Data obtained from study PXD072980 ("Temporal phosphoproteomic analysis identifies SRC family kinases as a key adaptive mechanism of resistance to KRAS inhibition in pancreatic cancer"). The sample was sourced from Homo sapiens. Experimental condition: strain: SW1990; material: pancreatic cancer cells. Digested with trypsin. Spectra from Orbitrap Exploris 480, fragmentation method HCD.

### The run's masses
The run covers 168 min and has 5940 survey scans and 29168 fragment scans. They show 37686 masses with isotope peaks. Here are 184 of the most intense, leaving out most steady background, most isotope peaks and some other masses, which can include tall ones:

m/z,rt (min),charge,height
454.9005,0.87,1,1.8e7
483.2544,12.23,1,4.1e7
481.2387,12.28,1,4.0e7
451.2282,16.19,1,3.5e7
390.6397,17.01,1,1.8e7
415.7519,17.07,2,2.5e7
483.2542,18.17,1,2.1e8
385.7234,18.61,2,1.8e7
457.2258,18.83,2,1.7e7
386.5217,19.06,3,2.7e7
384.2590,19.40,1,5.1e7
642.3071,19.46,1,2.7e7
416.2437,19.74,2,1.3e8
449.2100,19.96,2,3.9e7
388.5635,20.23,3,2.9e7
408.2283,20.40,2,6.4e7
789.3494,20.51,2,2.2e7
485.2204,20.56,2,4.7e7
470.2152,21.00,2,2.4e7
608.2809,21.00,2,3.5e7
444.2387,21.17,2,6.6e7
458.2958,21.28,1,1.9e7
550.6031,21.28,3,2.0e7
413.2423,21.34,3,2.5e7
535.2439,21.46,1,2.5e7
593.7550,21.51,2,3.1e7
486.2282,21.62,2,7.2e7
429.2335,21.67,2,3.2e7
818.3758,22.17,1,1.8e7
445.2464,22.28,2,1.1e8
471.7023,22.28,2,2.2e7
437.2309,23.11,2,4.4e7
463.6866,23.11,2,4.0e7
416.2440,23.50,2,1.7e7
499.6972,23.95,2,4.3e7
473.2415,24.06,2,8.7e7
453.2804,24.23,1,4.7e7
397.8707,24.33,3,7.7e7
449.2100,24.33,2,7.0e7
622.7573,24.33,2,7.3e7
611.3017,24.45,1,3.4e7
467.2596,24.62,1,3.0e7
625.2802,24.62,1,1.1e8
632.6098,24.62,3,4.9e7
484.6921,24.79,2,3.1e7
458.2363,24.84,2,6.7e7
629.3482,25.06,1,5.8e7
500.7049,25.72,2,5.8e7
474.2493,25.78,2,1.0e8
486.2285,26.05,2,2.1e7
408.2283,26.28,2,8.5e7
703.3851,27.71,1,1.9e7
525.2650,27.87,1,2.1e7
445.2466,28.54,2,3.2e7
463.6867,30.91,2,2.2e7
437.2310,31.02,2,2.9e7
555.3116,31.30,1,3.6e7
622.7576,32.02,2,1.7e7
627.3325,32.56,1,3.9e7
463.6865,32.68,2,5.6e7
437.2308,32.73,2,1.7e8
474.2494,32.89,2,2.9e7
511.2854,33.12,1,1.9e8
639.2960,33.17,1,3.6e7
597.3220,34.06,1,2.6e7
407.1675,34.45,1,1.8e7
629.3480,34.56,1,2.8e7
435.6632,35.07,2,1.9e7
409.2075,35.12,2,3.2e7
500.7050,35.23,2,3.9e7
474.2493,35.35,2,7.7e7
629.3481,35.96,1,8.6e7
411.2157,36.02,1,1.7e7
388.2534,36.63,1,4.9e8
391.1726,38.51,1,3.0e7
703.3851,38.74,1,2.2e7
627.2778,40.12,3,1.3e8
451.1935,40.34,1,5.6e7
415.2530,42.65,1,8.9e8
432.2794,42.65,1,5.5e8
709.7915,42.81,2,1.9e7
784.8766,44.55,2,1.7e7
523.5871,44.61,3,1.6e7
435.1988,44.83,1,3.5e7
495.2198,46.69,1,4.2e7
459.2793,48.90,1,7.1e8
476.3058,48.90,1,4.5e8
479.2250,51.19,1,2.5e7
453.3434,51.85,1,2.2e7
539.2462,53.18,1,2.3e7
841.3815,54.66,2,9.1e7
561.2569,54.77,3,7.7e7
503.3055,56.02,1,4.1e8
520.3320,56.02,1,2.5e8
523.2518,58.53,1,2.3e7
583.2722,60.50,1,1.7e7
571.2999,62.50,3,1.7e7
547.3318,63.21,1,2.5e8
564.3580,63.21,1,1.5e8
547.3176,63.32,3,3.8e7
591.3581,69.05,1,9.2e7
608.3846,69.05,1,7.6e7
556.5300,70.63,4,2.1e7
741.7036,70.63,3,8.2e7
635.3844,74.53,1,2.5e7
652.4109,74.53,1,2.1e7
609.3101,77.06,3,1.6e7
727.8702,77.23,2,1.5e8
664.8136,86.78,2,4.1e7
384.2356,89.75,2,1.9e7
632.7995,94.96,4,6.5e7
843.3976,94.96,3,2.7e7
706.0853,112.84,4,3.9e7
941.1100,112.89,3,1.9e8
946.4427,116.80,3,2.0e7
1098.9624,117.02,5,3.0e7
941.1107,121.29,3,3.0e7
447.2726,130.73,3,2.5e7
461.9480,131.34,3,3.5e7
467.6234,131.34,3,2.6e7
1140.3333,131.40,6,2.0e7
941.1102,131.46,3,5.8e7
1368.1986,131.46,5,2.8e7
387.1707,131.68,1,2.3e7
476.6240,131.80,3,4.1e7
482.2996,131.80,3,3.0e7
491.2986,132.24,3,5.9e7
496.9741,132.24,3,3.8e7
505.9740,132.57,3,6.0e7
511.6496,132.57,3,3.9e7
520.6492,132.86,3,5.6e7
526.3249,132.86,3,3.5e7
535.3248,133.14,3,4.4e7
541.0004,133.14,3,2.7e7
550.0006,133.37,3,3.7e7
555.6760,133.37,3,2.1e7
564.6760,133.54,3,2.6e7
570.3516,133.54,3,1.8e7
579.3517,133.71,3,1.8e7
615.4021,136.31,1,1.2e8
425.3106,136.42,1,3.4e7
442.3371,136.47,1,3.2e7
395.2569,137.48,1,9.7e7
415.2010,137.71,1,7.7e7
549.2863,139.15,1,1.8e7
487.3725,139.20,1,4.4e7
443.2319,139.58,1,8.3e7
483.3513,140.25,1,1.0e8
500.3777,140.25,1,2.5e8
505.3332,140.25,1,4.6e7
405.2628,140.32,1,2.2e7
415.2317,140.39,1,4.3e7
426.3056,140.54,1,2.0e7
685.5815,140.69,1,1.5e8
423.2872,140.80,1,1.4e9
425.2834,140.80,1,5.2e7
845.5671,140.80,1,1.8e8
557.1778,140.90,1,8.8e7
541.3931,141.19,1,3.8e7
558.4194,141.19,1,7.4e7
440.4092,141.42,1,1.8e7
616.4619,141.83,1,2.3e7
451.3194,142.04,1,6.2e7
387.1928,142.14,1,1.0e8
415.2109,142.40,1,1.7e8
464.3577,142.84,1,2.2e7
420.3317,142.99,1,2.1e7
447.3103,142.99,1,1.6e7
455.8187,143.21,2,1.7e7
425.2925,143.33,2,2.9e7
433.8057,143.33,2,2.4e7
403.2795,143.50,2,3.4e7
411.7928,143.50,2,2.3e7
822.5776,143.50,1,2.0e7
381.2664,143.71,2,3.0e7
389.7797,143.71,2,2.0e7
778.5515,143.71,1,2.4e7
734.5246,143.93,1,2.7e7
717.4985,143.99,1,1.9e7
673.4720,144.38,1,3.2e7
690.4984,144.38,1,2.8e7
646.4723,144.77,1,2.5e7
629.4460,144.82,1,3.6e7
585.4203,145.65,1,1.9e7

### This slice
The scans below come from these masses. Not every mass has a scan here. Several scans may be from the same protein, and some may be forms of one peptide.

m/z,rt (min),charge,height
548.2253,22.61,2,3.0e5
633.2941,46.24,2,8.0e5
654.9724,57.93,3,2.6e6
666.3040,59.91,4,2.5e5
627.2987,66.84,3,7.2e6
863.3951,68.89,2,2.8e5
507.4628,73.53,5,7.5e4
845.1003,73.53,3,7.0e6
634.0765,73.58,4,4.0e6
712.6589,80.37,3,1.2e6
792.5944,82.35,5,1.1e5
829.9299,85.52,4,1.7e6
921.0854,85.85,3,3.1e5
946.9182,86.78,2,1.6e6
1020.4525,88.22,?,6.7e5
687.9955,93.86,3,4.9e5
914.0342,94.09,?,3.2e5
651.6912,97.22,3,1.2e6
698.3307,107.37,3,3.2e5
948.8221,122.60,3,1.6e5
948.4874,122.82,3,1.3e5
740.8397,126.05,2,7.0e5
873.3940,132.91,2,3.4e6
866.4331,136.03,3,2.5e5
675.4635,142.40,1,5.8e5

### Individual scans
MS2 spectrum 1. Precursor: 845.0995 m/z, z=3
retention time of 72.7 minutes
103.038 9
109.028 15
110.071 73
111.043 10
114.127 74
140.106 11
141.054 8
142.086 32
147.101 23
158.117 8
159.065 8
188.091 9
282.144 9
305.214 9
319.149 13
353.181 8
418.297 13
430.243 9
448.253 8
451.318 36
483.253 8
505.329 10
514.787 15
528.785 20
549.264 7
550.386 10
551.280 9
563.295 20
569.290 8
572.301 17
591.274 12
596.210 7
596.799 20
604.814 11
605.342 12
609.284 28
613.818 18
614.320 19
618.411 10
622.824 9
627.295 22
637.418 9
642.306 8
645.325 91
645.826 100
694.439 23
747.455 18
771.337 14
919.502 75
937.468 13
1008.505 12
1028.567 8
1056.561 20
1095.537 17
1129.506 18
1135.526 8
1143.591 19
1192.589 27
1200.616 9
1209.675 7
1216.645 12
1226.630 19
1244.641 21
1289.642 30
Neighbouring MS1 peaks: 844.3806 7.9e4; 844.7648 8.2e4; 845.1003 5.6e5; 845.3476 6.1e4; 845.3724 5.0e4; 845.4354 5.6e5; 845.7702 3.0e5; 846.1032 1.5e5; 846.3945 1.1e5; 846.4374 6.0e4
Explained peaks: 110.07: imm(H); 282.14: internal-PPS; 305.21: cleaved tag; 353.18: internal-PPSA; 418.30: b(1); 451.32: y(1); 505.33: b(2); 528.79: b(7) 2+; 550.39: y(2); 563.30: b(8)-H2O 2+; 572.30: b(8) 2+; 596.21: internal-PPSAY[Phospho]; 596.80: y(8) 2+; 613.82: b(9)-H2O 2+; 614.32: b(9)-H2O 2+ isotope; 618.41: b(3); 622.82: b(9) 2+; 637.42: y(3); 645.33: y(9) 2+; 645.83: y(9) 2+ isotope; 694.44: y(4); 747.46: b(4); 919.50: b(6); 937.47: y(5); 1008.51: y(6); 1028.57: a(7); 1056.56: b(7); 1095.54: y(7); 1143.59: b(8); 1192.59: y(8); 1216.65: a(9); 1226.63: b(9)-H2O; 1244.64: b(9); 1289.64: y(9)
Top hit: [TMTpro]-LSLEGDHSTPPSAY[Phospho]GSVK[TMTpro] (confident)
Protein: Annexin A2 (ANXA2, P07355) (or a close relative)

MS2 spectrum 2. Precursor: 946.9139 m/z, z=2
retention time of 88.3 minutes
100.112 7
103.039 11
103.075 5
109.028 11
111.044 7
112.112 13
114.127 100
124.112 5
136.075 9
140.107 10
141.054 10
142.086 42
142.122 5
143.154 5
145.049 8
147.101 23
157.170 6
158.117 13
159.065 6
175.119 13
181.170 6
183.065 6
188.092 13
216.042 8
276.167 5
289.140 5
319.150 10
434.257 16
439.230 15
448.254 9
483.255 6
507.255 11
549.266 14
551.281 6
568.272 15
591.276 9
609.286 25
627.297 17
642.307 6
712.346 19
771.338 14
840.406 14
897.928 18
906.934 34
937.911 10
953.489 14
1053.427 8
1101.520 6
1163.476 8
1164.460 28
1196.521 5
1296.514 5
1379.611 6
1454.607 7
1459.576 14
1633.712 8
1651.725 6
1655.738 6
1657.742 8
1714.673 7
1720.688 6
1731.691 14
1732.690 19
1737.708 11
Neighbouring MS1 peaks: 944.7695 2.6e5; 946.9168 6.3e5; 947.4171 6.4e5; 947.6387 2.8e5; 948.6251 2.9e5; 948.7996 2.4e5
Explained peaks: 136.08: imm(Y); 175.12: y(1); 216.04: imm(Y(ph)); 276.17: y(2); 434.26: b(1); 439.23: y(3); 568.27: y(4); 712.35: b(3); 840.41: b(4); 897.93: precursor-H3PO4 2+; 937.91: precursor-H2O 2+; 953.49: b(5); 1053.43: y(7); 1163.48: y(8)-H2O; 1164.46: y(8)-NH3; 1196.52: b(6); 1296.51: y(9); 1454.61: b(8); 1459.58: y(10)
Top hit: [TMTpro]-EYDQLY[Phospho]EEYTR (confident)
Protein: Phosphatidylinositol 3-kinase regulatory subunit beta (PIK3R2, O00459)

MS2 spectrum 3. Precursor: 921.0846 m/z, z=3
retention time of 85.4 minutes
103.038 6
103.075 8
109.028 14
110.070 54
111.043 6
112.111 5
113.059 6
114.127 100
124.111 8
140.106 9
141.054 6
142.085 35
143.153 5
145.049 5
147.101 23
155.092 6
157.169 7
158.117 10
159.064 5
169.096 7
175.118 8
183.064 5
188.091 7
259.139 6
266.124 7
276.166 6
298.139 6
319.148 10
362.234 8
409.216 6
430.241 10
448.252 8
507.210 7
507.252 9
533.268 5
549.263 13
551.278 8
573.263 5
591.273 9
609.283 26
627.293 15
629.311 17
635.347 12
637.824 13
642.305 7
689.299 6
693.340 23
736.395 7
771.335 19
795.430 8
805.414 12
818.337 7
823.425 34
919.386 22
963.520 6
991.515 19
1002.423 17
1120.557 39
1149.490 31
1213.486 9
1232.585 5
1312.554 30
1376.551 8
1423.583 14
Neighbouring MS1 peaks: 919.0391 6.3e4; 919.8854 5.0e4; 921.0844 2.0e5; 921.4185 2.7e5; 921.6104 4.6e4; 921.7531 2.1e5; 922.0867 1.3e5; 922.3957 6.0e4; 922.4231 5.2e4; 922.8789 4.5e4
Explained peaks: 110.07: imm(H); 175.12: y(1); 259.14: y(2)-NH3; 276.17: y(2); 298.14: internal-PAE; 362.23: b(1); 629.31: b(9) 2+; 635.35: b(3); 689.30: y(5); 693.34: b(10) 2+; 736.40: b(4); 795.43: a(5); 805.41: b(5)-H2O; 818.34: y(6); 823.43: b(5); 919.39: y(7); 963.52: a(7); 991.52: b(7); 1002.42: y(8)-CH4SO; 1120.56: b(8); 1149.49: y(9)-CH4SO; 1213.49: y(9); 1312.55: y(10)-CH4SO; 1376.55: y(10)
Top hit: [TMTpro]-GLC[Carbamidomethyl]TSPAEHQYFM[Oxidation]TEY[Phospho]VATR (confident)
Protein: Mitogen-activated protein kinase 7 (MAPK7, Q13164)

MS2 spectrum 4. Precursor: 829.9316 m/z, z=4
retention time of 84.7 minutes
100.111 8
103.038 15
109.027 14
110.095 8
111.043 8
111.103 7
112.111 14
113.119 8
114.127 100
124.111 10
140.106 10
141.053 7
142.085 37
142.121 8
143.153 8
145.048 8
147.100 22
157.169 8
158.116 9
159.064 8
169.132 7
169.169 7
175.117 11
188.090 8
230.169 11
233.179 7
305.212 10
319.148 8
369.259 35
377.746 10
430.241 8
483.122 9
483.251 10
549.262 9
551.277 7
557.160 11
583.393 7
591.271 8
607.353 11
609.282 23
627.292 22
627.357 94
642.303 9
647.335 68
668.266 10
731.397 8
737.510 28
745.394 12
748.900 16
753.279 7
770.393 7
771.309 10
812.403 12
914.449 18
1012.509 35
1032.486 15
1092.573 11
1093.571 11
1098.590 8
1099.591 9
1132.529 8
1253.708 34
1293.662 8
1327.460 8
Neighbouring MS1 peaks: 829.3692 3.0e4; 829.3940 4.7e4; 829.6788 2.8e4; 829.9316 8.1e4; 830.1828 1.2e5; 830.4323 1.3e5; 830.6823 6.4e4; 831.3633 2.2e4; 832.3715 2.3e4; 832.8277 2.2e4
Explained peaks: 175.12: y(1); 305.21: cleaved tag; 369.26: b(1) 2+; 377.75: y(3) 2+; 557.16: internal-PTY[Phospho]D; 627.36: y(8) 2+; 647.34: b(5) 2+; 737.51: b(1); 745.39: b(7) 2+; 748.90: y(10) 2+; 753.28: internal-PTY[Phospho]DPV; 914.45: y(13) 2+; 1012.51: y(15) 2+; 1032.49: b(12) 2+; 1253.71: y(8); 1293.66: b(5)
Top hit: [TMTpro]-K[TMTpro]PTY[Phospho]DPVSEDQDPLSSDFK[TMTpro]R (probable)
Protein: Activated CDC42 kinase 1 (TNK2, Q07912)

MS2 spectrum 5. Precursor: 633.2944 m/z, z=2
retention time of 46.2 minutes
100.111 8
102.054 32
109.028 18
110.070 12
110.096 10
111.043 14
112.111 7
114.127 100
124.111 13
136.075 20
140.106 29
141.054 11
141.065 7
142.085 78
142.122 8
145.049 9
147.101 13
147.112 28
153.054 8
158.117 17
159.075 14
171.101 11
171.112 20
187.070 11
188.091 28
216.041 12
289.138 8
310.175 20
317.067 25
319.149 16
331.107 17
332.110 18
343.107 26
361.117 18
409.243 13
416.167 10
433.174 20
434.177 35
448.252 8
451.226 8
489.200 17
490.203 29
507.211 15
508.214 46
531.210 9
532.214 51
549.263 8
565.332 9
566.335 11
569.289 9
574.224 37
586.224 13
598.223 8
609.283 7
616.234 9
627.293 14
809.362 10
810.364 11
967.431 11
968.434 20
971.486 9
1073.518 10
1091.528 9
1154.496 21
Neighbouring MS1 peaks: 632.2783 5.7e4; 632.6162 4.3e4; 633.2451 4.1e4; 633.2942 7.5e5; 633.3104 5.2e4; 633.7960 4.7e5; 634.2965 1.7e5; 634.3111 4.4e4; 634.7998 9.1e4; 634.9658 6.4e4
Explained peaks: no ion series assigned
Top hit: unidentified

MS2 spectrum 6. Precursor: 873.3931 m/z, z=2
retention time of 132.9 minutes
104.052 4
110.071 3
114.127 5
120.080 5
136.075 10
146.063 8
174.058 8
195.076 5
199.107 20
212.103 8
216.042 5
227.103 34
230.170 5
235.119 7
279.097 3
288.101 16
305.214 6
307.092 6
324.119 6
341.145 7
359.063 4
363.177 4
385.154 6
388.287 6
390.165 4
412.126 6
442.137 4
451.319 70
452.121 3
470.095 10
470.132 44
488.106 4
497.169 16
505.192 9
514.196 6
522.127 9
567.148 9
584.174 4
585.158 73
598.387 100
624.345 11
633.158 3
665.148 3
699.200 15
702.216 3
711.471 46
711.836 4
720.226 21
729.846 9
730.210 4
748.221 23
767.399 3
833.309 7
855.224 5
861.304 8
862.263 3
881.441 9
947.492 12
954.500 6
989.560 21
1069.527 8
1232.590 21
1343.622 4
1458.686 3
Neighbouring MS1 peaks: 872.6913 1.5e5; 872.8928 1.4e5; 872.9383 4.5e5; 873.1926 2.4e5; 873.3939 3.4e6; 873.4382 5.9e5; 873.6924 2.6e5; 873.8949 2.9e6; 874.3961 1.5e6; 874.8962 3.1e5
Explained peaks: 104.05: imm(M); 120.08: imm(F); 136.08: imm(Y); 146.06: a(1); 174.06: b(1); 199.11: internal-PE-CO; 212.10: internal-NP; 216.04: imm(Y(ph)); 227.10: internal-PE; 279.10: internal-YD; 288.10: b(2); 305.21: cleaved tag; 341.15: internal-NPE; 359.06: internal-DY[Phospho]; 385.15: b(3); 390.17: internal-PEY; 451.32: y(1); 497.17: b(4)-NH3; 505.19: internal-PEYD; 514.20: b(4); 522.13: internal-YDY[Phospho]; 598.39: y(2); 711.47: y(3); 729.85: y(8) 2+; 748.22: internal-PEYDY[Phospho]; 861.30: internal-PEYDY[Phospho]L; 954.50: y(4); 1069.53: y(5); 1232.59: y(6); 1343.62: y(7)-H2O; 1458.69: y(8)
Top hit: [Acetyl]-MNPEYDY[Phospho]LFK[TMTpro] (probable) / [Acetyl]-MNPEY[Phospho]DYLFK[TMTpro] (unlikely)
Too few site-determining ions to place the modification firmly.
Protein: Ras-related protein Rab-1A (RAB1A, P62820) (or a close relative)

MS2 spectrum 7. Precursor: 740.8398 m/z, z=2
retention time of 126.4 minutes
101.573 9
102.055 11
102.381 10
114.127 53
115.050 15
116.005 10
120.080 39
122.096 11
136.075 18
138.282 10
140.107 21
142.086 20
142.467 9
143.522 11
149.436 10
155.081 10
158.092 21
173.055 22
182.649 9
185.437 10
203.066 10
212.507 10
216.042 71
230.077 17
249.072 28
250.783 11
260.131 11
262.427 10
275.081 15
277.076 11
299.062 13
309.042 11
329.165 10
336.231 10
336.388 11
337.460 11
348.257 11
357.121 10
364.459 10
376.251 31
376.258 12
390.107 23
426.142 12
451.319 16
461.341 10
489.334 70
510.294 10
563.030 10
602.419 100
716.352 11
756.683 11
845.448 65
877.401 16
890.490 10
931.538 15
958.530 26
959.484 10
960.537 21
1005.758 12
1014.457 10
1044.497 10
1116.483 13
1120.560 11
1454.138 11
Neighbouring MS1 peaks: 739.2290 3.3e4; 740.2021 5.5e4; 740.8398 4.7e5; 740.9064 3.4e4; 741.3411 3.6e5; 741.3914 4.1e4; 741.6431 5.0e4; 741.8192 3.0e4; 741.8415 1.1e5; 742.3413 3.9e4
Explained peaks: 136.08: imm(Y); 216.04: imm(Y(ph)); 230.08: internal-GGD; 249.07: y(2); 275.08: internal-C[Carbamidomethyl]GG; 348.26: a(1); 376.25: b(1); 390.11: internal-C[Carbamidomethyl]GGD; 461.34: a(2); 489.33: b(2); 602.42: b(3); 845.45: b(4); 958.53: b(5)
Top hit: [TMTpro]-ALLY[Phospho]LC[Carbamidomethyl]GGDD (confident)
Protein: Annexin A2 (ANXA2, P07355) (or a close relative)

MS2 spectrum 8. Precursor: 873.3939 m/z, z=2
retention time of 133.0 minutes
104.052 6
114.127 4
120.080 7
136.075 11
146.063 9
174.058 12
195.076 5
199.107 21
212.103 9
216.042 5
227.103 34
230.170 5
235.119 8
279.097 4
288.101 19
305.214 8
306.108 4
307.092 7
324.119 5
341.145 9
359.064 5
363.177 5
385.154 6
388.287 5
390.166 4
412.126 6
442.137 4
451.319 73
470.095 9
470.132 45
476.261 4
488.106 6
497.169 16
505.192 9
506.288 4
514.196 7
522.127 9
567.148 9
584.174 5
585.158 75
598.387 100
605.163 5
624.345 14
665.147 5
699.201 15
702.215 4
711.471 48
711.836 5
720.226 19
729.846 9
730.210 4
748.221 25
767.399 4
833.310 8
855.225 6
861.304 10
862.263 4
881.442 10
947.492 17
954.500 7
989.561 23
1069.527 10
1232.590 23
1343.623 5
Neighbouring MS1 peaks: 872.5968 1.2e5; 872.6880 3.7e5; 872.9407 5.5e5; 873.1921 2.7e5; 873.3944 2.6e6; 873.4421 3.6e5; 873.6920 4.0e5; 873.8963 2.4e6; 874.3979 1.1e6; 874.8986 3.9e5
Same precursor as scan 6 and at about the same time. The peaks in common include scan 6's b(4), y(1), y(2), y(3), y(4), y(5), y(6) and y(8) 2+.
Explained peaks: 104.05: imm(M); 120.08: imm(F); 136.08: imm(Y); 146.06: a(1); 174.06: b(1); 199.11: internal-PE-CO; 212.10: internal-NP; 216.04: imm(Y(ph)); 227.10: internal-PE; 279.10: internal-YD; 288.10: b(2); 305.21: cleaved tag; 341.15: internal-NPE; 359.06: internal-DY[Phospho]; 385.15: b(3); 390.17: internal-PEY; 451.32: y(1); 497.17: b(4)-NH3; 505.19: internal-PEYD; 514.20: b(4); 522.13: internal-YDY[Phospho]; 598.39: y(2); 711.47: y(3); 729.85: y(8) 2+; 748.22: internal-PEYDY[Phospho]; 861.30: internal-PEYDY[Phospho]L; 954.50: y(4); 1069.53: y(5); 1232.59: y(6); 1343.62: y(7)-H2O
Top hit: [Acetyl]-MNPEYDY[Phospho]LFK[TMTpro] (probable) / [Acetyl]-MNPEY[Phospho]DYLFK[TMTpro] (unlikely)
Too few site-determining ions to place the modification firmly.
Protein: Ras-related protein Rab-1A (RAB1A, P62820) (or a close relative)

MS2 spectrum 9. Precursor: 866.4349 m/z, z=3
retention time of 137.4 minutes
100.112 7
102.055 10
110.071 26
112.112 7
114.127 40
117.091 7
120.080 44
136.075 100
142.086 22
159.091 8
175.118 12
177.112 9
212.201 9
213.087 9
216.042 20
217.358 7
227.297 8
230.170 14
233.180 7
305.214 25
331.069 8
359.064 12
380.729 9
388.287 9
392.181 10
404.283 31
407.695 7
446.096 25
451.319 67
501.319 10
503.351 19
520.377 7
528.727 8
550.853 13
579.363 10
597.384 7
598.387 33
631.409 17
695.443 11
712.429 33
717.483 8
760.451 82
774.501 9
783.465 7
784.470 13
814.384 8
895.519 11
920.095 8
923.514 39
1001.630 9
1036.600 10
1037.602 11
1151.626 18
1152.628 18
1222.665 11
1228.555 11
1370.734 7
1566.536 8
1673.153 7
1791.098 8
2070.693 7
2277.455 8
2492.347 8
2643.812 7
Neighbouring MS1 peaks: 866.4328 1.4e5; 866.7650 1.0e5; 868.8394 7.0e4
Explained peaks: 102.06: imm(E); 120.08: imm(F); 136.08: imm(Y); 216.04: imm(Y(ph)); 305.21: cleaved tag; 331.07: internal-DY[Phospho]-CO; 359.06: internal-DY[Phospho]; 392.18: internal-YID; 404.28: b(1); 446.10: internal-SDY[Phospho]; 451.32: y(1); 503.35: b(2); 598.39: y(2); 631.41: b(3); 712.43: y(3); 760.45: b(4); 783.47: y(4); 895.52: a(5); 923.51: b(5); 1036.60: b(6); 1037.60: b(6) isotope; 1151.63: b(7); 1152.63: b(7) isotope; 1222.67: b(8); 1228.56: y(7)
Top hit: [TMTpro]-VVQEYIDAFSDY[Phospho]ANFK[TMTpro] (probable)
Protein: Receptor-type tyrosine-protein phosphatase alpha (PTPRA, P18433)

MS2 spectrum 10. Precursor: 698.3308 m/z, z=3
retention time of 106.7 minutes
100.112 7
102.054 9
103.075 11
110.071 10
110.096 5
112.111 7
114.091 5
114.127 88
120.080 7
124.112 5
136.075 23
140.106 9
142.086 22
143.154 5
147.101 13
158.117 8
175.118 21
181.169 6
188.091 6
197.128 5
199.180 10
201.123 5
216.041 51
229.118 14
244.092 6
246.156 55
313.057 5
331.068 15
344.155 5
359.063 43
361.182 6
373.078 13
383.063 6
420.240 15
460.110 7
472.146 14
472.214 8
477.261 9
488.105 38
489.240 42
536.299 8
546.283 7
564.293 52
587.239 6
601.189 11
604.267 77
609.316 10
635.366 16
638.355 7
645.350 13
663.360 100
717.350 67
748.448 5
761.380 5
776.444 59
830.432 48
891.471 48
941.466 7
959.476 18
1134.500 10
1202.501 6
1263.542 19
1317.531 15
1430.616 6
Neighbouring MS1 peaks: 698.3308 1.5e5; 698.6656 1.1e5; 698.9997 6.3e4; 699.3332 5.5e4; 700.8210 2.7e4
Explained peaks: 102.05: imm(E); 136.08: imm(Y); 175.12: y(1); 201.12: internal-ID-CO; 216.04: imm(Y(ph)); 229.12: internal-ID; 244.09: internal-DQ; 246.16: y(2); 331.07: internal-DY[Phospho]-CO; 344.16: y(3)-NH3; 359.06: internal-DY[Phospho]; 361.18: y(3); 373.08: internal-Y[Phospho]E; 420.24: b(1); 472.15: internal-IDY[Phospho]; 472.21: y(4)-NH3; 477.26: b(2); 488.11: internal-DY[Phospho]E; 489.24: y(4); 536.30: a(3); 546.28: b(3)-H2O; 564.29: b(3); 587.24: y(5)-NH3; 601.19: internal-IDY[Phospho]E; 604.27: y(5); 635.37: a(4); 645.35: b(4)-H2O; 663.36: b(4); 717.35: y(6); 748.45: a(5); 776.44: b(5); 830.43: y(7); 891.47: b(6); 941.47: y(8)-H2O; 959.48: y(8); 1134.50: b(7); 1202.50: y(9); 1263.54: b(8); 1317.53: y(10); 1430.62: y(11)
Top hit: [TMTpro]-DGSVIDY[Phospho]ELIDQDAR (confident)
Protein: Annexin A2 (ANXA2, P07355)

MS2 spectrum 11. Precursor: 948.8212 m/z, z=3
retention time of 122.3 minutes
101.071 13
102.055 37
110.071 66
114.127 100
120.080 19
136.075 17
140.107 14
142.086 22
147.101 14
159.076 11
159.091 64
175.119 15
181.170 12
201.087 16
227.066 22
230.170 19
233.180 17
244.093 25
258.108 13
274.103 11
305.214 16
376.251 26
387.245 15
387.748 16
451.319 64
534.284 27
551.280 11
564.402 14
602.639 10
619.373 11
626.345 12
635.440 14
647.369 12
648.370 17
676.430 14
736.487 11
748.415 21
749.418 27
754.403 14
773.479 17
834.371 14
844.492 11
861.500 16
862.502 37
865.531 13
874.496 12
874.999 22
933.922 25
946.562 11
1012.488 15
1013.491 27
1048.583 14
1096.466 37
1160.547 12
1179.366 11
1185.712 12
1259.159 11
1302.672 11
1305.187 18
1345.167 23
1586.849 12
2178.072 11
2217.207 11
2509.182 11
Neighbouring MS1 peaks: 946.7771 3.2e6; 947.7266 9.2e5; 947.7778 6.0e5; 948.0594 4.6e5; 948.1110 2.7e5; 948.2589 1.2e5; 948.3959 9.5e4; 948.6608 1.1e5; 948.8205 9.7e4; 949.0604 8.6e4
Explained peaks: 102.06: imm(E); 120.08: imm(F); 136.08: imm(Y); 305.21: cleaved tag; 376.25: b(1); 451.32: y(1); 564.40: y(2); 635.44: y(3); 736.49: y(4); 834.37: b(4); 865.53: y(5); 874.50: y(13) 2+; 875.00: y(13) 2+ isotope; 1096.47: b(6)
Top hit: [TMTpro]-AY[Phospho]TNFDAERDALNIETAIK[TMTpro] as its M+1 isotope (probable)
Protein: Annexin A2 (ANXA2, P07355) (or a close relative)

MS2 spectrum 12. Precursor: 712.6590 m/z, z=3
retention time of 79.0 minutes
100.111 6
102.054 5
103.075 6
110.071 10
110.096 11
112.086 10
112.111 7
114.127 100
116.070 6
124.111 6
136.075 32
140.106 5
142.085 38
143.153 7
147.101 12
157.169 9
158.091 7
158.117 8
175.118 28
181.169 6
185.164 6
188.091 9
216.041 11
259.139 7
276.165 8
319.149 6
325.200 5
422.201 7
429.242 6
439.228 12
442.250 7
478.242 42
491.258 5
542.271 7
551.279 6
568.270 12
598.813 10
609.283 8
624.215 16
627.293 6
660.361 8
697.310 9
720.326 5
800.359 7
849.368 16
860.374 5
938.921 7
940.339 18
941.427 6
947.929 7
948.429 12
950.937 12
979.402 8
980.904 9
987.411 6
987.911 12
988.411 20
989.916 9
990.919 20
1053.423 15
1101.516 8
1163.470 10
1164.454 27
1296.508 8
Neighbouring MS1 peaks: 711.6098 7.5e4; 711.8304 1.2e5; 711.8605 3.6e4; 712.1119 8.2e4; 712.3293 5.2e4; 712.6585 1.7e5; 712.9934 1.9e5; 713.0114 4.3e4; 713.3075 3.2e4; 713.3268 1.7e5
Against scan 2, this peptide measures about 243.14 Da heavier. Recurring here: that scan's y(1), y(2), y(3), y(4), y(7) and y(9).
Explained peaks: 102.05: imm(E); 112.09: imm(R-NH3); 136.08: imm(Y); 158.09: y(1)-NH3; 175.12: y(1); 216.04: imm(Y(ph)); 259.14: y(2)-NH3; 276.17: y(2); 422.20: y(3)-NH3; 439.23: y(3); 478.24: b(5) 2+; 542.27: b(6) 2+; 568.27: y(4); 598.81: b(7) 2+; 660.36: b(3)-NH3; 697.31: y(5); 720.33: b(8) 2+; 849.37: b(10) 2+; 940.34: y(6); 1053.42: y(7); 1163.47: y(8)-H2O; 1164.45: y(8)-NH3; 1296.51: y(9)
Top hit: [TMTpro]-SREYDQLY[Phospho]EEYTR (confident)
Protein: Phosphatidylinositol 3-kinase regulatory subunit beta (PIK3R2, O00459)

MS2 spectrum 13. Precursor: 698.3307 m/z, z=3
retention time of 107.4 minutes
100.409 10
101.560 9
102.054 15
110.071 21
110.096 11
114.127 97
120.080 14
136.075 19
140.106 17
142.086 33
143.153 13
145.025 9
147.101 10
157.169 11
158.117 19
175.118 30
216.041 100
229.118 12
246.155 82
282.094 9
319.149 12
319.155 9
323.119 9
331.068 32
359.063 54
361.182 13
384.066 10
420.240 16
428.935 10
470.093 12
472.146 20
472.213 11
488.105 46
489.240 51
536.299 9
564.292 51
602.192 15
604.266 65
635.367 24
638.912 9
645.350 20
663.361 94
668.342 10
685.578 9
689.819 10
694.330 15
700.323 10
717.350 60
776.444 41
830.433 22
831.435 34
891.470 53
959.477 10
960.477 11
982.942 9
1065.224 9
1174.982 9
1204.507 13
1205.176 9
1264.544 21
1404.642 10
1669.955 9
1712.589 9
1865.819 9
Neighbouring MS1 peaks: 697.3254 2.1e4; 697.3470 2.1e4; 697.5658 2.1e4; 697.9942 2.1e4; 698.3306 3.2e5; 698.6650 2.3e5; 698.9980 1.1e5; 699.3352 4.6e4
The same precursor as scan 10. The peaks in common include that scan's y(1), y(2), y(3), y(4), y(5), y(6), y(7) and y(8).
Explained peaks: 102.05: imm(E); 136.08: imm(Y); 175.12: y(1); 216.04: imm(Y(ph)); 229.12: internal-ID; 246.16: y(2); 331.07: internal-DY[Phospho]-CO; 359.06: internal-DY[Phospho]; 361.18: y(3); 420.24: b(1); 470.09: internal-DY[Phospho]E-H2O; 472.15: internal-IDY[Phospho]; 472.21: y(4)-NH3; 488.11: internal-DY[Phospho]E; 489.24: y(4); 536.30: a(3); 564.29: b(3); 604.27: y(5); 635.37: a(4); 645.35: b(4)-H2O; 663.36: b(4); 700.32: y(6)-NH3; 717.35: y(6); 776.44: b(5); 830.43: y(7); 891.47: b(6); 959.48: y(8); 960.48: y(8) isotope
Top hit: [TMTpro]-DGSVIDY[Phospho]ELIDQDAR (confident)
Protein: Annexin A2 (ANXA2, P07355)

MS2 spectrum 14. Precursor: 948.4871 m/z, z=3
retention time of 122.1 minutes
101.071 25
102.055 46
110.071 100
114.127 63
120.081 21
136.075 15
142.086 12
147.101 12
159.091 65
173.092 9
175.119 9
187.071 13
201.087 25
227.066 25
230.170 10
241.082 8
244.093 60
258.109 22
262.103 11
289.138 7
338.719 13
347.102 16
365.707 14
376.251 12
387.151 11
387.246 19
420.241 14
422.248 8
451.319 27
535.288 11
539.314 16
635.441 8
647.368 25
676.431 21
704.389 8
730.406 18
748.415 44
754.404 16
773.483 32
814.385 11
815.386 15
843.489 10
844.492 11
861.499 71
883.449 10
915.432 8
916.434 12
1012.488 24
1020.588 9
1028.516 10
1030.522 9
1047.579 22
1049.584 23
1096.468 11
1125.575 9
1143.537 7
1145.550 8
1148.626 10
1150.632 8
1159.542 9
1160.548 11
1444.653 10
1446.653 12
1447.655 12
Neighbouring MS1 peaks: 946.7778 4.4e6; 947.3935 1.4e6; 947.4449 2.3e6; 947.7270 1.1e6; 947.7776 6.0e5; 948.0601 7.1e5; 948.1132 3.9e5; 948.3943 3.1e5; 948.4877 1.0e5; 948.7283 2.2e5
Explained peaks: 102.06: imm(E); 120.08: imm(F); 136.08: imm(Y); 376.25: b(1); 451.32: y(1); 539.31: b(2); 635.44: y(3); 754.40: b(4)
Top hit: [TMTpro]-AYTNFDAERDALNIET[Phospho]AIK[TMTpro] (possible) / [TMTpro]-AYT[Phospho]NFDAERDALNIETAIK[TMTpro] (unlikely) / [TMTpro]-AY[Phospho]TNFDAERDALNIETAIK[TMTpro] (unlikely)
Too few site-determining ions to place the modification firmly.
Protein: Annexin A2 (ANXA2, P07355) (or a close relative)

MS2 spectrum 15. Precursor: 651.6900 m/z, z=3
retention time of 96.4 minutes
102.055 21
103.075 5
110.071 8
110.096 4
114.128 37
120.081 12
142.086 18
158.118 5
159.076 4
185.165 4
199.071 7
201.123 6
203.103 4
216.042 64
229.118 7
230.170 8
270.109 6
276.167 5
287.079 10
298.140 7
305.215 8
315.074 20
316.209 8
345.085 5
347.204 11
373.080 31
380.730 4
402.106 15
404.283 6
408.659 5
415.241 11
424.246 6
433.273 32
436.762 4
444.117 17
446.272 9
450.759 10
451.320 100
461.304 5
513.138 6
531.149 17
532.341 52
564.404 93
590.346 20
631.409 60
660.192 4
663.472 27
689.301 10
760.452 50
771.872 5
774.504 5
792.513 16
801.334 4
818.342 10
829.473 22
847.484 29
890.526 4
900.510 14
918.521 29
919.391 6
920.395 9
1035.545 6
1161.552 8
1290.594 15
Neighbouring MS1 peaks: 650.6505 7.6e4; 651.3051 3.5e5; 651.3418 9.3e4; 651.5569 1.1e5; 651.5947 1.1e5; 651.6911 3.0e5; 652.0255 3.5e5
Explained peaks: 102.06: imm(E); 159.08: internal-SA; 201.12: internal-VE-CO; 216.04: imm(Y(ph)); 229.12: internal-VE; 287.08: internal-AY[Phospho]-CO; 305.22: cleaved tag; 315.07: internal-AY[Phospho]; 345.09: internal-Y[Phospho]E-CO; 373.08: internal-Y[Phospho]E; 402.11: internal-SAY[Phospho]; 433.27: b(1); 444.12: internal-AY[Phospho]E; 451.32: y(1); 531.15: internal-ESAY[Phospho]; 532.34: b(2); 564.40: y(2); 631.41: b(3); 663.47: y(3); 760.45: b(4); 774.50: y(4)-H2O; 792.51: y(4); 829.47: b(5)-H2O; 847.48: b(5); 890.53: a(6); 900.51: b(6)-H2O; 918.52: b(6); 1035.55: y(5); 1161.55: b(7); 1290.59: b(8)
Top hit: [TMTpro]-QVVESAY[Phospho]EVIK[TMTpro] (confident)
Protein: L-lactate dehydrogenase A chain (LDHA, P00338)

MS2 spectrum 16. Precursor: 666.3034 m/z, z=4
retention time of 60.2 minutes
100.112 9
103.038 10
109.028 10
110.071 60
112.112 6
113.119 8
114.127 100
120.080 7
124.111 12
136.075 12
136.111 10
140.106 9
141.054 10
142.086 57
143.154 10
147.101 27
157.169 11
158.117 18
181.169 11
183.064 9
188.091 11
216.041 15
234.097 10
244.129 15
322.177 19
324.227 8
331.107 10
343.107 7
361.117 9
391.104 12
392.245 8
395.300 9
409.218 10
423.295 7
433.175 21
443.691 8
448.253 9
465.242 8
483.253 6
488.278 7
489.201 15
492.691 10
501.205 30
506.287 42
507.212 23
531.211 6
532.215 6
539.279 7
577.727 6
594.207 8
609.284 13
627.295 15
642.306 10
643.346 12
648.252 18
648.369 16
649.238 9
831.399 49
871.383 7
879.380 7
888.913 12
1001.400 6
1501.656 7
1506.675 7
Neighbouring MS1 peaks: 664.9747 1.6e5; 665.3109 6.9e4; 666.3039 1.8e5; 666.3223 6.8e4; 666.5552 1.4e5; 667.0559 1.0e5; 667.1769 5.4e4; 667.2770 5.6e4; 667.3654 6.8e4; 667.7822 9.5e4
Explained peaks: 110.07: imm(H); 136.08: imm(Y); 216.04: imm(Y(ph)); 322.18: b(3) 2+; 392.25: b(1); 443.69: b(4) 2+; 488.28: b(2)-H2O; 492.69: b(5)-NH3 2+; 501.21: b(5) 2+; 506.29: b(2); 643.35: b(3); 831.40: y(10) 2+; 888.91: y(11) 2+; 1001.40: b(5)
Top hit: [TMTpro]-SNHY[Phospho]DPEEDEEYYRK[TMTpro] (probable)
Protein: Tight junction protein 1 (TJP1, Q07157)

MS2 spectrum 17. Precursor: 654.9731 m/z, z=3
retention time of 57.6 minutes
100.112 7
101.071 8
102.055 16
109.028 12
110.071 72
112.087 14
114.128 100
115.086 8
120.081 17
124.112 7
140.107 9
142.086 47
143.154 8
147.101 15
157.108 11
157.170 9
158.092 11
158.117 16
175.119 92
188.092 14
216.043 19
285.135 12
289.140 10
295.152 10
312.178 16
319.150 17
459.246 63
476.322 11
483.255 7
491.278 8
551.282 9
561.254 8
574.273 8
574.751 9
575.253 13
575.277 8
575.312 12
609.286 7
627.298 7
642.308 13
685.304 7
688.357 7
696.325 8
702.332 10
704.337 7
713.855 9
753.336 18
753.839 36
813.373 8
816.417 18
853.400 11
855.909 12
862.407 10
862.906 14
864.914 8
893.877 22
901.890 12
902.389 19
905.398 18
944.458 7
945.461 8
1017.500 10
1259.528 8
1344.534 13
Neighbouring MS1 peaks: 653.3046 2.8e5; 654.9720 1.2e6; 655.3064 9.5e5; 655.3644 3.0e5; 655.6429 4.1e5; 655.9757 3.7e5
Explained peaks: 101.07: imm(Q); 102.06: imm(E); 110.07: imm(H); 112.09: imm(R-NH3); 120.08: imm(F); 157.11: y(1)-H2O; 158.09: y(1)-NH3; 175.12: y(1); 216.04: imm(Y(ph)); 295.15: y(2)-NH3; 312.18: y(2); 459.25: y(3); 574.27: y(4); 574.75: b(6) 2+; 685.30: y(5)-NH3; 688.36: b(3)-NH3; 702.33: y(5); 944.46: y(7); 945.46: y(7) isotope
Top hit: [TMTpro]-ERDY[Phospho]AEIQDFHR (confident)
Protein: Partitioning defective 3 homolog (PARD3, Q8TEW0)

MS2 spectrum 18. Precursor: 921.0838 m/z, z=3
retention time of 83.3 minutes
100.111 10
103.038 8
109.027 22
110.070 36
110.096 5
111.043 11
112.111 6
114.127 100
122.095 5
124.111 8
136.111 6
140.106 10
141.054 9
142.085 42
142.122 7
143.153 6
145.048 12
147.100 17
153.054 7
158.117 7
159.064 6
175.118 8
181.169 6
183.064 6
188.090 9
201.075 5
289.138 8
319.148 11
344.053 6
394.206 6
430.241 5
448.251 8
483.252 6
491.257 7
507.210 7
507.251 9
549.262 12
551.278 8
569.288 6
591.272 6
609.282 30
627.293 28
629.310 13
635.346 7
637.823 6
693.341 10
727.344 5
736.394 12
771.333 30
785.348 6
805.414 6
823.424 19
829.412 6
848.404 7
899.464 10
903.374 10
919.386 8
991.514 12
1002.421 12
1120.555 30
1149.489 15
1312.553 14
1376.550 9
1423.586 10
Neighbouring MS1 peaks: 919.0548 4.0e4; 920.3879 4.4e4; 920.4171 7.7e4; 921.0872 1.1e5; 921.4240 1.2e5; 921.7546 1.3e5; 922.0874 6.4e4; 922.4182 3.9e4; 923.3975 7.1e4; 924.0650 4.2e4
The same precursor as scan 3, but 2 min earlier. Recurring here: that scan's b(5), b(7), b(8), b(9) 2+, b(10) 2+, y(1), y(7) and y(10).
Explained peaks: 110.07: imm(H); 175.12: y(1); 629.31: b(9) 2+; 635.35: b(3); 693.34: b(10) 2+; 736.39: b(4); 805.41: b(5)-H2O; 823.42: b(5); 848.40: b(12) 2+; 919.39: y(7); 991.51: b(7); 1002.42: y(8)-CH4SO; 1120.56: b(8); 1149.49: y(9)-CH4SO; 1312.55: y(10)-CH4SO; 1376.55: y(10)
Top hit: [TMTpro]-GLC[Carbamidomethyl]TSPAEHQYFM[Oxidation]TEY[Phospho]VATR (confident)
Protein: Mitogen-activated protein kinase 7 (MAPK7, Q13164)

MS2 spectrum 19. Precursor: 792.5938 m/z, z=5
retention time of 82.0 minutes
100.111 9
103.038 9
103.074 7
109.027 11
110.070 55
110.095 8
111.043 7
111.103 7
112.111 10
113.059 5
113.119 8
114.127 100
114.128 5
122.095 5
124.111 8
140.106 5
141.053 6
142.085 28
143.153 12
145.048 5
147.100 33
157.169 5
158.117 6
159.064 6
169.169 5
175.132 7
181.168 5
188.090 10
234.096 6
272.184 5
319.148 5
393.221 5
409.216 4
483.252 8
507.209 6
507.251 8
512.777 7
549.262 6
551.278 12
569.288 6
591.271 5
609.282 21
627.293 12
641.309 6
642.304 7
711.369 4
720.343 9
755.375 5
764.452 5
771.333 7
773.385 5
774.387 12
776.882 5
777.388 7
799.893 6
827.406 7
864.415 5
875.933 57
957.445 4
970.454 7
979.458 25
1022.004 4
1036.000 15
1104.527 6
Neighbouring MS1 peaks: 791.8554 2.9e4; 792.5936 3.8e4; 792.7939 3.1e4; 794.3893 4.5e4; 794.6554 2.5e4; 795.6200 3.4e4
Explained peaks: 110.07: imm(H); 512.78: y(5) 2+; 720.34: y(9) 2+; 776.88: y(10) 2+; 777.39: y(10) 2+ isotope; 799.89: b(10) 2+; 827.41: y(11) 2+; 864.42: b(11) 2+; 875.93: y(12) 2+; 970.45: b(13)-H2O 2+; 979.46: b(13) 2+; 1036.00: b(14) 2+; 1104.53: b(15) 2+
Top hit: [TMTpro]-ALY[Phospho]LQQRPEDETELHPTLNADDQEC[Carbamidomethyl]K[TMTpro]R as its M+1 isotope (probable)
Protein: Serine-protein kinase ATM (ATM, Q13315)

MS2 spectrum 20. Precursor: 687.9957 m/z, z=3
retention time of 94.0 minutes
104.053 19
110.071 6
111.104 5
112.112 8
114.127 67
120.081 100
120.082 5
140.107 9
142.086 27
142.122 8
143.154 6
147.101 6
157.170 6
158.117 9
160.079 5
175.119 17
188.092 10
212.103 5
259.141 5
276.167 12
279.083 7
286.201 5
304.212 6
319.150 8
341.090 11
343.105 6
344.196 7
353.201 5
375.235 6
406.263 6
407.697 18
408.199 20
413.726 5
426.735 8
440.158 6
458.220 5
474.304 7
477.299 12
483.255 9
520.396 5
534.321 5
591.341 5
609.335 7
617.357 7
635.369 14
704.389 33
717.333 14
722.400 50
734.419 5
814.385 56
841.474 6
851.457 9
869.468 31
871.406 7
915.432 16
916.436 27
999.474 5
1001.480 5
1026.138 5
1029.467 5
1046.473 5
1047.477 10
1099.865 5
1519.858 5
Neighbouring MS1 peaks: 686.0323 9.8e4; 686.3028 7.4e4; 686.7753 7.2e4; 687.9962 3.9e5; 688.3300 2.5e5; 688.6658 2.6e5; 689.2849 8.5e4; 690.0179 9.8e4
Explained peaks: 104.05: imm(M); 120.08: imm(F); 175.12: y(1); 259.14: y(2)-NH3; 276.17: y(2); 279.08: internal-M[Oxidation]M; 341.09: internal-PY[Phospho]; 343.11: internal-Y[Phospho]V; 375.24: y(3); 406.26: b(1); 407.70: y(6) 2+; 440.16: internal-PY[Phospho]V; 458.22: y(7) 2+; 474.30: y(4); 477.30: b(2); 534.32: b(3); 617.36: b(4)-H2O; 635.37: b(4); 704.39: b(5)-H2O; 717.33: y(5); 722.40: b(5); 814.39: y(6); 841.47: a(6); 851.46: b(6)-H2O; 869.47: b(6); 915.43: y(7); 1046.47: y(8)
Top hit: [TMTpro]-TAGTSFM[Oxidation]MTPY[Phospho]VVTR (probable) / [TMTpro]-TAGTSFMM[Oxidation]TPY[Phospho]VVTR (unlikely)
Too few site-determining ions to place the modification firmly.
Protein: Mitogen-activated protein kinase 8 (MAPK8, P45983) (or a close relative)

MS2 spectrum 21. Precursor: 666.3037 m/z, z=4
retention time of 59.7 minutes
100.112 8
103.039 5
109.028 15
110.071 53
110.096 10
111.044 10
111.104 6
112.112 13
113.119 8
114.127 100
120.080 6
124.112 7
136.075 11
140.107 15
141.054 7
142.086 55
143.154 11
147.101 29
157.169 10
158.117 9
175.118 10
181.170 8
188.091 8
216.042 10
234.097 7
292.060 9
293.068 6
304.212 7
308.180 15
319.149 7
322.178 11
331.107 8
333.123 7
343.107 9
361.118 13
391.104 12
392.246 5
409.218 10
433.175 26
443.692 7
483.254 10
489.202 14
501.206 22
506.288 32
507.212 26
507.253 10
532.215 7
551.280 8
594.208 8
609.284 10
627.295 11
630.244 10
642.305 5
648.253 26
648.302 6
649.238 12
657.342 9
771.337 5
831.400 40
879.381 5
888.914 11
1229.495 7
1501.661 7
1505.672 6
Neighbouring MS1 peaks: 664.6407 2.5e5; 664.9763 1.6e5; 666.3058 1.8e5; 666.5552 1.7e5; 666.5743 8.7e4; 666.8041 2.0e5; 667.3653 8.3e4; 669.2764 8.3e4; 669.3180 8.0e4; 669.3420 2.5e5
The same precursor as scan 16. Recurring here: that scan's b(1), b(2), b(3) 2+, b(4) 2+, b(5) 2+, y(10) 2+ and y(11) 2+.
Explained peaks: 110.07: imm(H); 136.08: imm(Y); 216.04: imm(Y(ph)); 304.21: y(2) 2+; 322.18: b(3) 2+; 392.25: b(1); 443.69: b(4) 2+; 501.21: b(5) 2+; 506.29: b(2); 831.40: y(10) 2+; 888.91: y(11) 2+
Top hit: [TMTpro]-SNHY[Phospho]DPEEDEEYYRK[TMTpro] (probable)
Protein: Tight junction protein 1 (TJP1, Q07157)

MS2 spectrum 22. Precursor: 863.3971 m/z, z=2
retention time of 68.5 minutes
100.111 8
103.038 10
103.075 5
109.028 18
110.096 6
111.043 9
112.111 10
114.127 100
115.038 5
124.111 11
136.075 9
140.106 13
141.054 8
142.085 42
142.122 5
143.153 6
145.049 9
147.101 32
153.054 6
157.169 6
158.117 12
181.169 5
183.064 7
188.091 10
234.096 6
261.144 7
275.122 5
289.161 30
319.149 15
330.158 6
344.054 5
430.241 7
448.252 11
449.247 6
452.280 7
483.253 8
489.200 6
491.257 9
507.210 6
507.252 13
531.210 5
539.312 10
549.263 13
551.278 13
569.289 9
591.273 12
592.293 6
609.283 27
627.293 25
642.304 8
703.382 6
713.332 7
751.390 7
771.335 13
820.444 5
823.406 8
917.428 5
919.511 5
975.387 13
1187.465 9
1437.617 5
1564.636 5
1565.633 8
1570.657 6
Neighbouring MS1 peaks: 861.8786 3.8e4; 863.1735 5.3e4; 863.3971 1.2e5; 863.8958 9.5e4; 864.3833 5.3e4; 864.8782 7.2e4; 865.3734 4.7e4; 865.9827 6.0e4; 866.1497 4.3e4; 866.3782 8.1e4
Explained peaks: 136.08: imm(Y); 289.16: y(2); 452.28: b(1); 539.31: b(2); 751.39: b(4); 975.39: y(7); 1187.47: y(9); 1437.62: b(9)
Top hit: [TMTpro]-FSPDSQY[Phospho]IDNR (probable)
Protein: Partitioning defective 3 homolog (PARD3, Q8TEW0)

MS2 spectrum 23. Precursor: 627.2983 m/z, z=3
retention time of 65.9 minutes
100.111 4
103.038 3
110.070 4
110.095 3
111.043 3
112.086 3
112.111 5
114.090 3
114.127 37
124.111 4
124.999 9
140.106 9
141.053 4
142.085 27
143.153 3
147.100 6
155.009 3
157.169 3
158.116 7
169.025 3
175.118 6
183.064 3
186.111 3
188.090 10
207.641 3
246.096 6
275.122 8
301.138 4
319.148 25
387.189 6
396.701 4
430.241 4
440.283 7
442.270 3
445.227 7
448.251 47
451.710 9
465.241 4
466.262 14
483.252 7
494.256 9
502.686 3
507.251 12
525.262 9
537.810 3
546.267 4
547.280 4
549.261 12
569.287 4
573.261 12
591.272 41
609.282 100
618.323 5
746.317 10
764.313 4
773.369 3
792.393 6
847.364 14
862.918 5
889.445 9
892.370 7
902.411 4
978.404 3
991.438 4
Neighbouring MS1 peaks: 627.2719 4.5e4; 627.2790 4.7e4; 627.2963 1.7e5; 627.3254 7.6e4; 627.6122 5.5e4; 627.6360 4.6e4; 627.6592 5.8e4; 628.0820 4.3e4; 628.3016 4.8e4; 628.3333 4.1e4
Explained peaks: 112.09: imm(R-NH3); 175.12: y(1); 396.70: y(7) 2+; 445.23: y(8) 2+; 764.31: b(3); 792.39: y(7); 889.45: y(8); 892.37: b(4); 991.44: b(5)
Top hit: [TMTpro]-SY[Phospho]EQVPPQGFTSR (probable)
Protein: Tight junction protein 1 (TJP1, Q07157)

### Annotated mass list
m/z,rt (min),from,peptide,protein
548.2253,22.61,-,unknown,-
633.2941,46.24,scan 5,unknown,-
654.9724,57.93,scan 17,[TMTpro]-ERDY[Phospho]AEIQDFHR,PARD3
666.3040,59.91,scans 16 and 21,[TMTpro]-SNHY[Phospho]DPEEDEEYYRK[TMTpro],TJP1
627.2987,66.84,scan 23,[TMTpro]-SY[Phospho]EQVPPQGFTSR,TJP1
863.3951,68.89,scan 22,[TMTpro]-FSPDSQY[Phospho]IDNR,PARD3
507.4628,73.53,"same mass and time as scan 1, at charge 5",[TMTpro]-LSLEGDHSTPPSAY[Phospho]GSVK[TMTpro],ANXA2 (or a close relative)
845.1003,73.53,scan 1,[TMTpro]-LSLEGDHSTPPSAY[Phospho]GSVK[TMTpro],ANXA2 (or a close relative)
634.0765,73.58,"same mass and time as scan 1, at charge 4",[TMTpro]-LSLEGDHSTPPSAY[Phospho]GSVK[TMTpro],ANXA2 (or a close relative)
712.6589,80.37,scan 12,[TMTpro]-SREYDQLY[Phospho]EEYTR,PIK3R2
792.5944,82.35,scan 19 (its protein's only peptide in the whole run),[TMTpro]-ALY[Phospho]LQQRPEDETELHPTLNADDQEC[Carbamidomethyl]K[TMTpro]R as its M+1 isotope,ATM (rests on one peptide)
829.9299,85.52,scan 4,[TMTpro]-K[TMTpro]PTY[Phospho]DPVSEDQDPLSSDFK[TMTpro]R,TNK2
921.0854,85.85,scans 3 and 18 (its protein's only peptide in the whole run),[TMTpro]-GLC[Carbamidomethyl]TSPAEHQYFM[Oxidation]TEY[Phospho]VATR,MAPK7 (rests on one peptide)
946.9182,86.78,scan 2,[TMTpro]-EYDQLY[Phospho]EEYTR,PIK3R2
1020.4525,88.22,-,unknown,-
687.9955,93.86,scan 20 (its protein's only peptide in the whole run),[TMTpro]-TAGTSFM[Oxidation]MTPY[Phospho]VVTR (site uncertain),MAPK8 (or a close relative) (rests on one peptide)
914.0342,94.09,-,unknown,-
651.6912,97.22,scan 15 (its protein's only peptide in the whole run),[TMTpro]-QVVESAY[Phospho]EVIK[TMTpro],LDHA (rests on one peptide)
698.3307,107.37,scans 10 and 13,[TMTpro]-DGSVIDY[Phospho]ELIDQDAR,ANXA2
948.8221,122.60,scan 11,[TMTpro]-AY[Phospho]TNFDAERDALNIETAIK[TMTpro] as its M+1 isotope,ANXA2 (or a close relative)
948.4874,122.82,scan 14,[TMTpro]-AYTNFDAERDALNIET[Phospho]AIK[TMTpro] (site uncertain),ANXA2 (or a close relative)
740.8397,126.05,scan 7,[TMTpro]-ALLY[Phospho]LC[Carbamidomethyl]GGDD,ANXA2 (or a close relative)
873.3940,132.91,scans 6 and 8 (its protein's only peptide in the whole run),[Acetyl]-MNPEYDY[Phospho]LFK[TMTpro] (site uncertain),RAB1A (or a close relative) (rests on one peptide)
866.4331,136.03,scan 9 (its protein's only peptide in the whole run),[TMTpro]-VVQEYIDAFSDY[Phospho]ANFK[TMTpro],PTPRA (rests on one peptide)
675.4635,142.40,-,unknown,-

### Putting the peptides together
- Scans 1, 7, 10, 11, 13 and 14: 4 peptides of Annexin A2 (ANXA2, P07355). These scans cover residues 11-47, 182-196 and 330-339 of its 339 residues. 3 of the peptides could also come from a close relative.
- Scans 2 and 12: 2 peptides of Phosphatidylinositol 3-kinase regulatory subunit beta (PIK3R2, O00459). These scans cover residues 457-469 of its 728 residues.
- Scans 16, 21 and 23: 2 peptides of Tight junction protein 1 (TJP1, Q07157). These scans cover residues 1198-1210 and 1343-1357 of its 1748 residues.
- Scans 17 and 22: 2 peptides of Partitioning defective 3 homolog (PARD3, Q8TEW0). These scans cover residues 382-392 and 1077-1088 of its 1356 residues.